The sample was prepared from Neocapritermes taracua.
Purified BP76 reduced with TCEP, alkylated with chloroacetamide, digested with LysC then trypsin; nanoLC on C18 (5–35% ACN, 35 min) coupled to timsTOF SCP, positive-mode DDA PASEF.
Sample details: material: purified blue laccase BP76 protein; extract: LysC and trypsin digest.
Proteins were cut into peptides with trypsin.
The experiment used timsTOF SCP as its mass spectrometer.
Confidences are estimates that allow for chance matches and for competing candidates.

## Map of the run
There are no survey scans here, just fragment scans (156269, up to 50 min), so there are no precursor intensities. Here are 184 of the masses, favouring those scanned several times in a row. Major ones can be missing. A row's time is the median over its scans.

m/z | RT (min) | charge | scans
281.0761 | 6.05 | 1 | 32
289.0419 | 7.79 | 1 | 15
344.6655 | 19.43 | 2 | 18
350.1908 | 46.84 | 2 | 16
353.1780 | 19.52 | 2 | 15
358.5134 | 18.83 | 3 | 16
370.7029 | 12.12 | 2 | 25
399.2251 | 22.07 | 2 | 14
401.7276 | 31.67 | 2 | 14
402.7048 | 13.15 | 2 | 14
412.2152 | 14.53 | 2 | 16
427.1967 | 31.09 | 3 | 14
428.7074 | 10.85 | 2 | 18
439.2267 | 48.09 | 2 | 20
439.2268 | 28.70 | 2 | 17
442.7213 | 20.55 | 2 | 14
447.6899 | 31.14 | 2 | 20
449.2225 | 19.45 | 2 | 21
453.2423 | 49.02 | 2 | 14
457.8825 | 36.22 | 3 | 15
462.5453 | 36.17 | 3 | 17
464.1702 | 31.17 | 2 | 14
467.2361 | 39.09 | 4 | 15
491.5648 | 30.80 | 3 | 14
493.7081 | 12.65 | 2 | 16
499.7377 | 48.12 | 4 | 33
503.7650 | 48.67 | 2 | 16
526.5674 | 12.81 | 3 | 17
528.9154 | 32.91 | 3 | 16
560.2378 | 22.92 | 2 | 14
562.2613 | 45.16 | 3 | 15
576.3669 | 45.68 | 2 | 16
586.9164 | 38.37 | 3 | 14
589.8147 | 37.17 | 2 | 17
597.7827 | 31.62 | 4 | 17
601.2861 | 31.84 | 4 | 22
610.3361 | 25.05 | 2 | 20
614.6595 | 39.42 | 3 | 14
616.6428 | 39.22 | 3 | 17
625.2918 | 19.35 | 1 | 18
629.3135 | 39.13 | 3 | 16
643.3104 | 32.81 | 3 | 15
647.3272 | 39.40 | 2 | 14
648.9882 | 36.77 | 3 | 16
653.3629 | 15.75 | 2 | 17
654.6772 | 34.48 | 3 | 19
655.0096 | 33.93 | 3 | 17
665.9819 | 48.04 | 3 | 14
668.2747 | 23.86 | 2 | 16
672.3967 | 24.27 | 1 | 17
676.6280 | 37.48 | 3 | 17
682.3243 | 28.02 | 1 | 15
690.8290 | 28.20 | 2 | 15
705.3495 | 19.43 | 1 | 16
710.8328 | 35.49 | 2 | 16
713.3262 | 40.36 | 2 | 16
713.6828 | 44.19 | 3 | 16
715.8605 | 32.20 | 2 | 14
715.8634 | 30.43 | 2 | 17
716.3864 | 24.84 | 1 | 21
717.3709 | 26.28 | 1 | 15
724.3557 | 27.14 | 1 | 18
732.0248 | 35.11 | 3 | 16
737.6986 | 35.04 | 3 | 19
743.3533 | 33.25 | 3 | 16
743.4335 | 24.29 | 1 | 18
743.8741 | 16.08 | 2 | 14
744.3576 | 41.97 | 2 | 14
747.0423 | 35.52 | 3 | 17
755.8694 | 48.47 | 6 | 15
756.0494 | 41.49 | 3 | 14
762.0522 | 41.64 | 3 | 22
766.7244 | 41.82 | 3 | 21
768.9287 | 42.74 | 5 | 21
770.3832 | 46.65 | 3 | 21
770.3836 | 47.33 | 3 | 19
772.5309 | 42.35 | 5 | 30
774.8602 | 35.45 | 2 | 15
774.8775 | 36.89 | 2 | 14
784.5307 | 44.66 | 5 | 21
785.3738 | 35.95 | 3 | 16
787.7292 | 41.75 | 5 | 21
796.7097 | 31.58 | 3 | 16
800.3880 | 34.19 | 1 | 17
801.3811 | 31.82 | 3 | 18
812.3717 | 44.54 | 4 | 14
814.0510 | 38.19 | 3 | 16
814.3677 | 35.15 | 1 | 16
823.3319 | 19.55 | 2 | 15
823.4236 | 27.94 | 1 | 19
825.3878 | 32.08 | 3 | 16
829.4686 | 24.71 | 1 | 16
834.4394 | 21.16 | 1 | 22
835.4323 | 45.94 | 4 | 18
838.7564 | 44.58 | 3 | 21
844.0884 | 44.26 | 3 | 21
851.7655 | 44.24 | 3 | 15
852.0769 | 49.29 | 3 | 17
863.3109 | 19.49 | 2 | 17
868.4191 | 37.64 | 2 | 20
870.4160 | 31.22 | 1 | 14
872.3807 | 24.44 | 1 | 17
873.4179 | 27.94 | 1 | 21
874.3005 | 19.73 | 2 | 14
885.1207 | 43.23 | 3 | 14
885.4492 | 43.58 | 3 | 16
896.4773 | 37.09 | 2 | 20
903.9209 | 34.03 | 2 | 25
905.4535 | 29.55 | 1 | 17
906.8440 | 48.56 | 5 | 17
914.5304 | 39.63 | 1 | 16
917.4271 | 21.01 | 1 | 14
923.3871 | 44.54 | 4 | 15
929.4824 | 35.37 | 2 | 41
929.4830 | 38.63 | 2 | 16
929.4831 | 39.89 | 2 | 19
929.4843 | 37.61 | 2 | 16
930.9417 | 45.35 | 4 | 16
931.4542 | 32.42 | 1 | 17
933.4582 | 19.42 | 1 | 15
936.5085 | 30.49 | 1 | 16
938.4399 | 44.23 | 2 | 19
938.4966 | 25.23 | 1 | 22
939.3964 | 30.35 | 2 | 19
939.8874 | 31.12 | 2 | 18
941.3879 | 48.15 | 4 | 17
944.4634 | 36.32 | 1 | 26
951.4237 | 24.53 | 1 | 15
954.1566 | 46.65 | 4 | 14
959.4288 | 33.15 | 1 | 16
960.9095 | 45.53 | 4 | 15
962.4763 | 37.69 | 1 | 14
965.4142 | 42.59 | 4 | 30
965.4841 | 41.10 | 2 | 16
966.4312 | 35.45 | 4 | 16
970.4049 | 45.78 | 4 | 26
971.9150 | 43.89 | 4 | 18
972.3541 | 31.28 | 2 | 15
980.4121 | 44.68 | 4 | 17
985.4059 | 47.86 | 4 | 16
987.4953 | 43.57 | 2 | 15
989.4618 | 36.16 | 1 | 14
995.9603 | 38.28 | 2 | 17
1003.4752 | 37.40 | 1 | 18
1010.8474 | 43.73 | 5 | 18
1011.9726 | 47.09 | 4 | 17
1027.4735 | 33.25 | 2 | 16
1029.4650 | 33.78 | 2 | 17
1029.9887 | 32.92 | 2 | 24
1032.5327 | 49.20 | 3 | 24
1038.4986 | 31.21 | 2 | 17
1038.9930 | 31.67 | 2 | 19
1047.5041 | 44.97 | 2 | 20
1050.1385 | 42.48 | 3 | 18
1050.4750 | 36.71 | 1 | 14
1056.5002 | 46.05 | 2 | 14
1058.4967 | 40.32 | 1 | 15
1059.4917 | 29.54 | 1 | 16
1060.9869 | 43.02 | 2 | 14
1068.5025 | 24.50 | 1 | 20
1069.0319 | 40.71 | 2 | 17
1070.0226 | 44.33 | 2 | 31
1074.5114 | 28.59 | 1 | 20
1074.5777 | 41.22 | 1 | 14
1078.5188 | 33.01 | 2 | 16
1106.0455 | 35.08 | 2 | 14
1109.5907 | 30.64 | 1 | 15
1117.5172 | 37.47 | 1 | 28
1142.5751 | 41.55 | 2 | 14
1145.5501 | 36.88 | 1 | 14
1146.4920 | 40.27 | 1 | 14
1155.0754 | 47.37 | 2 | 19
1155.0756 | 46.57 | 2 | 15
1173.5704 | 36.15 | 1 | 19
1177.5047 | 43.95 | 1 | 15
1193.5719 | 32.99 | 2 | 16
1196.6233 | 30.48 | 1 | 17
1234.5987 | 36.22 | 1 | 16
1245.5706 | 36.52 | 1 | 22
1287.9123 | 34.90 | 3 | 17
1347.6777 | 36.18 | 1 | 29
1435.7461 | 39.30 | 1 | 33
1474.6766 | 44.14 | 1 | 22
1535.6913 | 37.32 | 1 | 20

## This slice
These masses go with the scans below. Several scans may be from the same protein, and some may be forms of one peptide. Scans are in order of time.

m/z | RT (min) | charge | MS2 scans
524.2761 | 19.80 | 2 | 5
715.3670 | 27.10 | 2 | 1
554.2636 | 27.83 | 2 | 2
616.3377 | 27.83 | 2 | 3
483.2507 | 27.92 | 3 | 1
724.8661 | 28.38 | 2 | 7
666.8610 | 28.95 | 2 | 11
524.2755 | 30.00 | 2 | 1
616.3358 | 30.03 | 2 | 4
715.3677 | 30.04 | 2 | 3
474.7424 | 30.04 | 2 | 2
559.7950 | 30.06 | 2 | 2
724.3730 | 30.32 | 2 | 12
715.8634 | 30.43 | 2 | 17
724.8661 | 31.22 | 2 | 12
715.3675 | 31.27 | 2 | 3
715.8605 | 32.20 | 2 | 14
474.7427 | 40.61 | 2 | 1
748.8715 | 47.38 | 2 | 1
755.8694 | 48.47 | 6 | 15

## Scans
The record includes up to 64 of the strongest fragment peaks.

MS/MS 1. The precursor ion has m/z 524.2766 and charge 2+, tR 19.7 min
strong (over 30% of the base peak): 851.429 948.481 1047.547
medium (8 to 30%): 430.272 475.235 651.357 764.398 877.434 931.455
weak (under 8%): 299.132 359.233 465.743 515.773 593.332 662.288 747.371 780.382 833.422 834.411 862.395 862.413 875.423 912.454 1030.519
Top hit: VPSNGYAAIR
Confidence: secure, 99%
Lower-ranked matches: none found
Ions assigned:
y3	359.233
y4	430.272
y5	593.332
y7	764.398
y8	851.429
y9	948.481
y7-NH3	747.371
y8-H2O	833.422
y8-NH3	834.411
y9-NH3	931.455
y9-H2O^2	465.743
prec	1047.547
PSN internal	299.132

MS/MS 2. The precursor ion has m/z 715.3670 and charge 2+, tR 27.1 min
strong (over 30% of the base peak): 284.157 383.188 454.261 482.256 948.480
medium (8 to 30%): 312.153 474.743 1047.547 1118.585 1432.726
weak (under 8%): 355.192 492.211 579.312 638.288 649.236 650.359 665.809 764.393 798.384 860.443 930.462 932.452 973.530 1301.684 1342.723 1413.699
Top hit: D[-18.0106]TIAVPSNGYAAIR
Confidence: outside chance, 20%
Lower-ranked matches: DT[-18.0106]IAVPSNGYAAIR (outside chance, 20%)
Ions assigned (first sequence):
y6	650.359
y7	764.393
y9	948.480
y9^2	474.743
y10	1047.547
y11	1118.585
b3	312.153
b4	383.188
b5	482.256
b6	579.312
y9-H2O	930.462
a3	284.157
a4	355.192
a5	454.261

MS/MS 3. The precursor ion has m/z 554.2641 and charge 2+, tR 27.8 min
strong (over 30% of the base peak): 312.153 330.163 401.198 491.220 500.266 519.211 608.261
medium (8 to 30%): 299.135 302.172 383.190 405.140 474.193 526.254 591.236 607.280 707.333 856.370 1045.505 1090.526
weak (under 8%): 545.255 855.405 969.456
Top hit: DTIAVPSNGYA
Confidence: probable, 90%
Lower-ranked matches: none found
Ions assigned:
y6	608.261
y7	707.333
b3	330.163
b4	401.198
b5	500.266
b9	855.405
y6-NH3	591.236
b3-H2O	312.153
b4-H2O	383.190
a3	302.172
prec-H2O^2	545.255
PSNGY internal	519.211

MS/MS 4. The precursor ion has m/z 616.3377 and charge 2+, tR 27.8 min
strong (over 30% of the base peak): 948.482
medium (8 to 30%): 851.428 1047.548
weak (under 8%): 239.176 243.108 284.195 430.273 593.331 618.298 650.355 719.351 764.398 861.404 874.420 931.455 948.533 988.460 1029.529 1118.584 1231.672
Against scan 1, the neutral mass is about 184.12 Da heavier. The peaks in common include scan 1's y4, y5, y7, y8 and y9.
Top hit: IAVPSNGYAAIR
Confidence: secure, 99%
Lower-ranked matches: none found
Ions assigned:
y4	430.273
y5	593.331
y6	650.355
y7	764.398
y8	851.428
y9	948.482
y10	1047.548
y11	1118.584
b3	284.195
y9-NH3	931.455
y10-H2O	1029.529
prec	1231.672

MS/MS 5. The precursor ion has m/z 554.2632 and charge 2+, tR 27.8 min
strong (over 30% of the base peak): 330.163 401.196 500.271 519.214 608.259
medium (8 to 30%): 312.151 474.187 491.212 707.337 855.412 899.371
The same precursor as scan 3 and at about the same time. The peaks in common include scan 3's b3, b4, b5, b9, y6 and y7.
Top hit: DTIAVPSNGYA
Confidence: probable, 90%
Lower-ranked matches: none found
Ions assigned:
y6	608.259
y7	707.337
b3	330.163
b4	401.196
b5	500.271
b9	855.412
b3-H2O	312.151
PSNGY internal	519.214

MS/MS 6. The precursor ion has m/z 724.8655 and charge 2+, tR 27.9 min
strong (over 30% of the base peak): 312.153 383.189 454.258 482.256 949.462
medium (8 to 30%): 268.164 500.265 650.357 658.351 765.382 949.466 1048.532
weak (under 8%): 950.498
Relative to scan 3, the neutral mass is about 341.20 Da heavier. Shared peaks include that scan's b5. Moved by the same mass: scan 3's y6 to 949.466 (y9 here), y7 to 1048.532 (y10 here).
Top hit: DTIAVPSN[+0.9840]GYAAIR
Confidence: probable, 90%
Lower-ranked matches: none found
Ions assigned:
y6	650.357
y7	765.382
y9	949.466
y10	1048.532
b5	500.265
y13-H2O^2	658.351
b3-H2O	312.153
b4-H2O	383.189
b5-H2O	482.256
AVP internal	268.164

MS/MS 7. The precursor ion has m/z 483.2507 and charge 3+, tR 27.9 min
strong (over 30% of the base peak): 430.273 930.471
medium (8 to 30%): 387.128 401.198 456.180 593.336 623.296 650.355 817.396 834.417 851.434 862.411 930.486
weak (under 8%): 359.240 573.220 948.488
Relative to scan 4, the neutral mass is about 216.07 Da heavier. Shared peaks include that scan's y4, y5, y6, y8 and y9.
Top hit: DTIAVPSNGYAAIR
Confidence: secure, 99%
Lower-ranked matches: none found
Ions assigned:
y3	359.240
y4	430.273
y5	593.336
y6	650.355
y8	851.434
y9	948.488
b4	401.198
y8-NH3	834.417
y9-H2O	930.486

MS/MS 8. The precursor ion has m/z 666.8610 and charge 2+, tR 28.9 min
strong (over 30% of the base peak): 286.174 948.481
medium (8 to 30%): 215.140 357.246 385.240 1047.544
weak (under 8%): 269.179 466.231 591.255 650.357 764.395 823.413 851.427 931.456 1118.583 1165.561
Relative to scan 4, the neutral mass is about 101.05 Da heavier. Shared peaks include scan 4's y6, y7, y8, y9, y10 and y11. Shifted by that mass: scan 4's b3 to 385.240 (b4 here).
Top hit: TIAVPSNGYAAIR
Confidence: secure, 99%
Lower-ranked matches: none found
Ions assigned:
y6	650.357
y7	764.395
y8	851.427
y9	948.481
y10	1047.544
y11	1118.583
b2	215.140
b3	286.174
b4	385.240
y9-NH3	931.456
y9-NH3^2	466.231
a4	357.246

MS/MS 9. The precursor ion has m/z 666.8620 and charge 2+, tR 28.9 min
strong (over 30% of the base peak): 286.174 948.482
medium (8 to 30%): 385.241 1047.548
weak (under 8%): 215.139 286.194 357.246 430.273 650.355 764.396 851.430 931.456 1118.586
Same precursor as scan 8 and at about the same time. The peaks in common include scan 8's b3, b4, y6, y7, y8, y9, y10 and y11.
Top hit: TIAVPSNGYAAIR
Confidence: secure, 99%
Lower-ranked matches: none found
Ions assigned:
y4	430.273
y6	650.355
y7	764.396
y8	851.430
y9	948.482
y10	1047.548
y11	1118.586
b2	215.139
b3	286.174
b4	385.241
y9-NH3	931.456
a4	357.246

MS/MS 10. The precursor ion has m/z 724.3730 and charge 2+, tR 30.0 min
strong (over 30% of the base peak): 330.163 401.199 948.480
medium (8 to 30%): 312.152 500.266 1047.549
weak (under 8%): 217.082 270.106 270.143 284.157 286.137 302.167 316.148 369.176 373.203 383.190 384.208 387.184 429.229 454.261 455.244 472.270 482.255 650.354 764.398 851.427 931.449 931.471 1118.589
Same neutral mass as scan 7, in a different charge state, but 2 min later. The peaks in common include that scan's b4, y6, y8 and y9.
Top hit: DTIAVPSNGYAAIR
Confidence: secure, 99%
Lower-ranked matches: none found
Ions assigned:
y6	650.354
y7	764.398
y8	851.427
y9	948.480
y10	1047.549
y11	1118.589
b2	217.082
b3	330.163
b4	401.199
b5	500.266
y9-NH3	931.449
b3-H2O	312.152
b4-H2O	383.190
b5-H2O	482.255
a3	302.167
a4	373.203
a5	472.270
VPS internal	284.157

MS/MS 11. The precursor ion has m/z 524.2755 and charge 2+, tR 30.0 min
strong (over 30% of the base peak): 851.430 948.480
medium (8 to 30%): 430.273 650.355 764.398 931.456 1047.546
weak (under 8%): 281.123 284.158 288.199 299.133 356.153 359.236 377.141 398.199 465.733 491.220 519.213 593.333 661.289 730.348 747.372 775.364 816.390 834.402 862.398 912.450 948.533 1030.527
Same precursor as scan 1, but 10 min later. The peaks in common include scan 1's y3, y4, y5, y7, y8 and y9.
Top hit: VPSNGYAAIR
Confidence: secure, 99%
Lower-ranked matches: none found
Ions assigned:
y2	288.199
y3	359.236
y4	430.273
y5	593.333
y6	650.355
y7	764.398
y8	851.430
y9	948.480
b3	284.158
b4	398.199
y7-NH3	747.372
y8-NH3	834.402
y9-NH3	931.456
y9-H2O^2	465.733
prec	1047.546
PSN-H2O internal	281.123
PSN internal	299.133
PSNG internal	356.153
PSNGY internal	519.213

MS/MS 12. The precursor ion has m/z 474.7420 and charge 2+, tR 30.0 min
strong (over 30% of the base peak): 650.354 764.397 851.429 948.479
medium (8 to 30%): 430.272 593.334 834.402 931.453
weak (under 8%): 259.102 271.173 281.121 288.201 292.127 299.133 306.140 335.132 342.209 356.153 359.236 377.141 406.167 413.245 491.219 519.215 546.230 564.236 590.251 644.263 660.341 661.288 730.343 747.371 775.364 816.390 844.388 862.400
Compared with scan 11, the neutral mass is about 99.07 Da lighter. The peaks in common include scan 11's y2, y3, y4, y5, y6, y7 and y8. Shifted by that mass: that scan's b4 to 299.133 (b3 here).
Top hit: PSNGYAAIR
Confidence: secure, 99%
Lower-ranked matches: none found
Ions assigned:
y2	288.201
y3	359.236
y4	430.272
y5	593.334
y6	650.354
y7	764.397
y8	851.429
b3	299.133
b4	356.153
b5	519.215
b6	590.251
b7	661.288
y2-NH3	271.173
y3-NH3	342.209
y4-NH3	413.245
y7-NH3	747.371
y8-NH3	834.402
b3-H2O	281.121
b7-NH3	644.263
a5	491.219
prec	948.479
SNG internal	259.102
GYA internal	292.127
YAA internal	306.140
NGY internal	335.132
NGYA internal	406.167

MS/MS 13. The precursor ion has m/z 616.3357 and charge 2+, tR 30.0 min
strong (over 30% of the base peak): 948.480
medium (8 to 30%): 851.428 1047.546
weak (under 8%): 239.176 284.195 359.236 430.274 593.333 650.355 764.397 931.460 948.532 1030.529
Same precursor as scan 4, but 2 min later. The peaks in common include that scan's b3, y4, y5, y6, y7, y8, y9 and y10.
Top hit: IAVPSNGYAAIR
Confidence: secure, 99%
Lower-ranked matches: none found
Ions assigned:
y3	359.236
y4	430.274
y5	593.333
y6	650.355
y7	764.397
y8	851.428
y9	948.480
y10	1047.546
b3	284.195
y9-NH3	931.460
y10-NH3	1030.529

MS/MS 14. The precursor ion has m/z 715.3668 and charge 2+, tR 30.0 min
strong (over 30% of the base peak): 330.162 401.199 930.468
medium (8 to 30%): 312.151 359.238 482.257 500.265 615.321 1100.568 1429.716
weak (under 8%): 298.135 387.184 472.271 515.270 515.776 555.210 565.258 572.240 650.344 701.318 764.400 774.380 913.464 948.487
Top hit: DTIAVPS[-18.0106]NGYAAIR
Confidence: uncertain, 40%
Lower-ranked matches: none found
Ions assigned:
y3	359.238
y6	650.344
y7	764.400
y9	930.468
y10^2	515.270
y11	1100.568
b3	330.162
b4	401.199
b5	500.265
b3-H2O	312.151
b5-H2O	482.257
a5	472.271
PS[-18.0106]NGYA internal	572.240
y10^2 13C	515.776

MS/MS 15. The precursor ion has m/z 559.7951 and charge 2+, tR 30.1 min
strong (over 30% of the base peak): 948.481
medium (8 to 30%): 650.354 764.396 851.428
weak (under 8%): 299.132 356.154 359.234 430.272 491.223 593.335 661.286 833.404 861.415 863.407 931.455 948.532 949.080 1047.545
Compared with scan 1, this peptide measures about 71.04 Da heavier. The peaks in common include scan 1's y3, y4, y5, y7, y8 and y9.
Top hit: AVPSNGYAAIR
Confidence: secure, 99%
Lower-ranked matches: none found
Ions assigned:
y3	359.234
y4	430.272
y5	593.335
y6	650.354
y7	764.396
y8	851.428
y9	948.481
y10	1047.545
y9-NH3	931.455
PSN internal	299.132
PSNG internal	356.154

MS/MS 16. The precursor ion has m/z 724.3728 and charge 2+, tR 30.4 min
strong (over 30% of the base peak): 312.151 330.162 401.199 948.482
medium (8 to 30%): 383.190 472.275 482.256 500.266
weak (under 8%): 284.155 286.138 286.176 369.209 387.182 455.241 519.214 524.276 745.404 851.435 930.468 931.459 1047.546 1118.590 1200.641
Same precursor as scan 10 and at about the same time. Recurring here: scan 10's b3, b4, b5, y8, y9, y10 and y11.
Top hit: DTIAVPSNGYAAIR
Confidence: probable, 90%
Lower-ranked matches: none found
Ions assigned:
y8	851.435
y9	948.482
y10	1047.546
y10^2	524.276
y11	1118.590
b3	330.162
b4	401.199
b5	500.266
y9-H2O	930.468
y9-NH3	931.459
b3-H2O	312.151
b4-H2O	383.190
b5-H2O	482.256
a5	472.275
VPS internal	284.155
PSNGY internal	519.214

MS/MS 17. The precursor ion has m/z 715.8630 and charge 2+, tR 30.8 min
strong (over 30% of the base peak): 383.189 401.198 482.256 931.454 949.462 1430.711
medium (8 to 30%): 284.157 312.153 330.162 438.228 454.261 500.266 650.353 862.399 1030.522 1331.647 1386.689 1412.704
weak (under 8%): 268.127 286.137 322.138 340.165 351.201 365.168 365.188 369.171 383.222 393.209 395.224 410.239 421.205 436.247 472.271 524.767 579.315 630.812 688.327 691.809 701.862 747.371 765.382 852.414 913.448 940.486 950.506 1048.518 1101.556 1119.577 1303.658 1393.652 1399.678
Top hit: DTIAVPSN[-17.0265]GYAAIR
Confidence: uncertain, 40%
Lower-ranked matches: none found
Ions assigned:
y6	650.353
y7	747.371
y9	931.454
y10	1030.522
y11	1101.556
b3	330.162
b4	401.198
b5	500.266
y9-H2O	913.448
b3-H2O	312.153
b4-H2O	383.189
b5-H2O	482.256
a5	472.271
prec	1430.711
VPS internal	284.157

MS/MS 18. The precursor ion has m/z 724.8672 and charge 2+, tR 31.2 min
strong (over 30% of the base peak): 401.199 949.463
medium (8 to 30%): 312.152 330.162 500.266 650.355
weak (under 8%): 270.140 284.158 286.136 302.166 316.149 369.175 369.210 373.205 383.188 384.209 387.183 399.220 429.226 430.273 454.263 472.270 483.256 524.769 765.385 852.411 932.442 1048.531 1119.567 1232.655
Same precursor as scan 6, but 3 min later. The peaks in common include scan 6's b5, y6, y7, y9 and y10.
Top hit: DTIAVPSN[+0.9840]GYAAIR
Confidence: secure, 98%
Lower-ranked matches: none found
Ions assigned:
y4	430.273
y6	650.355
y7	765.385
y8	852.411
y9	949.463
y10	1048.531
y10^2	524.769
y11	1119.567
y12	1232.655
b3	330.162
b4	401.199
b5	500.266
y9-NH3	932.442
b3-H2O	312.152
b4-H2O	383.188
a3	302.166
a4	373.205
a5	472.270
VPS internal	284.158

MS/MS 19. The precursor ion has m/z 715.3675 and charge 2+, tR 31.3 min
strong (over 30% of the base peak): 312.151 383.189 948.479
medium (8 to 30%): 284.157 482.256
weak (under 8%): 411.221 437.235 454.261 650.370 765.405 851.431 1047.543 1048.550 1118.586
Top hit: D[-18.0106]TIAVPSNGYAAIR
Confidence: outside chance, 20%
Lower-ranked matches: DT[-18.0106]IAVPSNGYAAIR (outside chance, 20%)
Ions assigned (first sequence):
y8	851.431
y9	948.479
y10	1047.543
y11	1118.586
b3	312.151
b4	383.189
b5	482.256
a3	284.157
a5	454.261
y10 13C	1048.550

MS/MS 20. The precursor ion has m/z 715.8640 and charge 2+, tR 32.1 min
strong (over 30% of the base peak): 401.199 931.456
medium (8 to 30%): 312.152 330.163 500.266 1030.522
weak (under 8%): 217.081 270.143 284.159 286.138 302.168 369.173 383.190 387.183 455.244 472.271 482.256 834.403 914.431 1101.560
Top hit: DTIAVPSN[-17.0265]GYAAIR
Confidence: outside chance, 35%
Lower-ranked matches: none found
Ions assigned:
y8	834.403
y9	931.456
y10	1030.522
y11	1101.560
b2	217.081
b3	330.163
b4	401.199
b5	500.266
y9-NH3	914.431
b3-H2O	312.152
b4-H2O	383.190
b5-H2O	482.256
a3	302.168
a5	472.271
VPS internal	284.159

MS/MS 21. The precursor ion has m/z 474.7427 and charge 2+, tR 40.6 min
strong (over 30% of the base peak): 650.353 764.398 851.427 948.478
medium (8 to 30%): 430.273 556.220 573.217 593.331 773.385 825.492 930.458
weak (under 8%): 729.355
Same precursor as scan 12, but 11 min later. Shared peaks include scan 12's y4, y5, y6, y7 and y8.
Top hit: PSNGYAAIR
Confidence: secure, 99%
Lower-ranked matches: none found
Ions assigned:
y4	430.273
y5	593.331
y6	650.353
y7	764.398
y8	851.427
b6-NH3	573.217
prec	948.478

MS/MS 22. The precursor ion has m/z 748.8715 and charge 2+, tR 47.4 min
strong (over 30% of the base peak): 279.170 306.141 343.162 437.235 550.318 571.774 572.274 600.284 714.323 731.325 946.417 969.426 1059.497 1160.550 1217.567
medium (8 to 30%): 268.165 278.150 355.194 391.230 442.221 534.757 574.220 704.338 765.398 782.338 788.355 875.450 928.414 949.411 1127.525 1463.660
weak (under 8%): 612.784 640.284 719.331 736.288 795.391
Top hit: no confident match

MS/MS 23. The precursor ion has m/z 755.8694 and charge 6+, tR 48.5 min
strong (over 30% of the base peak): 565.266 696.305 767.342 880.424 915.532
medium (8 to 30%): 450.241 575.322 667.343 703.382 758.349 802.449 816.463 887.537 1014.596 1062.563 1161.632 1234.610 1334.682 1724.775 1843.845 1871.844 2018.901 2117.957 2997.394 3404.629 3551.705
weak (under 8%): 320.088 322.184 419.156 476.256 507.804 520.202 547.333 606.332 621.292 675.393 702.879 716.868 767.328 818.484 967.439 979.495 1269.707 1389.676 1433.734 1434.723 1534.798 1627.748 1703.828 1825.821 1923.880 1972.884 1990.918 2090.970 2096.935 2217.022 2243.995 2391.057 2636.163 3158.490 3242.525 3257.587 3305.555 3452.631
Top hit: VPLGAHVQIVM[+15.9949]GDVTPASDLHHPFHLHGYDFFVIAMDQFR
Confidence: uncertain, 40%
Lower-ranked matches: none found
Ions assigned:
y2	322.184
y3	450.241
y4	565.266
y5	696.305
y6	767.342
y7	880.424
y8	979.495
y25	2997.394
b6	575.322
b8	802.449
b9	915.532
b10	1014.596
b10^2	507.804
b11	1161.632
b13^2	667.343
b30	3257.587
b31	3404.629
b32	3551.705
a6	547.333
a9	887.537
M[+15.9949]GD internal	320.088
VM[+15.9949]GD internal	419.156
PLGAH internal	476.256
PASDLH internal	621.292

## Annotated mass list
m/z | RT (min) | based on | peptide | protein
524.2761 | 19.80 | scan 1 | VPSNGYAAIR | Laccase BP76 (A0A0S3AND7)
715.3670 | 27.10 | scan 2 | D[-18.0106]TIAVPSNGYAAIR (only a guess) | Laccase BP76 (A0A0S3AND7), if the peptide is right
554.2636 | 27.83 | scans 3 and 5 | DTIAVPSNGYA | Laccase BP76 (A0A0S3AND7)
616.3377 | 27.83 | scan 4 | IAVPSNGYAAIR | Laccase BP76 (A0A0S3AND7)
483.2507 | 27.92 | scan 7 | DTIAVPSNGYAAIR | Laccase BP76 (A0A0S3AND7)
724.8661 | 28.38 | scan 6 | DTIAVPSN[+0.9840]GYAAIR | Laccase BP76 (A0A0S3AND7)
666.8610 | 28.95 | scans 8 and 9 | TIAVPSNGYAAIR | Laccase BP76 (A0A0S3AND7)
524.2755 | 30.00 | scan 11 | VPSNGYAAIR | Laccase BP76 (A0A0S3AND7)
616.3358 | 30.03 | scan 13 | IAVPSNGYAAIR | Laccase BP76 (A0A0S3AND7)
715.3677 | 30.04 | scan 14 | DTIAVPS[-18.0106]NGYAAIR (only a guess) | Laccase BP76 (A0A0S3AND7), if the peptide is right
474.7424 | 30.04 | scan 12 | PSNGYAAIR | Laccase BP76 (A0A0S3AND7)
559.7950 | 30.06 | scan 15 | AVPSNGYAAIR | Laccase BP76 (A0A0S3AND7)
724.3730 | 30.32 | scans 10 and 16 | DTIAVPSNGYAAIR | Laccase BP76 (A0A0S3AND7)
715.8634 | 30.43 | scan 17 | DTIAVPSN[-17.0265]GYAAIR (only a guess) | Laccase BP76 (A0A0S3AND7), if the peptide is right
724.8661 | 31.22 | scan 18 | DTIAVPSN[+0.9840]GYAAIR | Laccase BP76 (A0A0S3AND7)
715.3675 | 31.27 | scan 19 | D[-18.0106]TIAVPSNGYAAIR (only a guess) | Laccase BP76 (A0A0S3AND7), if the peptide is right
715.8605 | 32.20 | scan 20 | DTIAVPSN[-17.0265]GYAAIR (only a guess) | Laccase BP76 (A0A0S3AND7), if the peptide is right
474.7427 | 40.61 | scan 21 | PSNGYAAIR | Laccase BP76 (A0A0S3AND7)
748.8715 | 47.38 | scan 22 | no label | -
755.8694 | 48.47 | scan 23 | VPLGAHVQIVM[+15.9949]GDVTPASDLHHPFHLHGYDFFVIAMDQFR (only a guess) | -

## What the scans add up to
- Scans 1, 3, 4, 5, 6, 7, 8, 9, 10, 11, 12, 13, 15, 16, 18 and 21: 7 peptides of Laccase BP76 (A0A0S3AND7, Neocapritermes taracua). These scans cover residues 588-601 of its 657 residues. Scans 2, 14, 17, 19 and 20 may belong here too.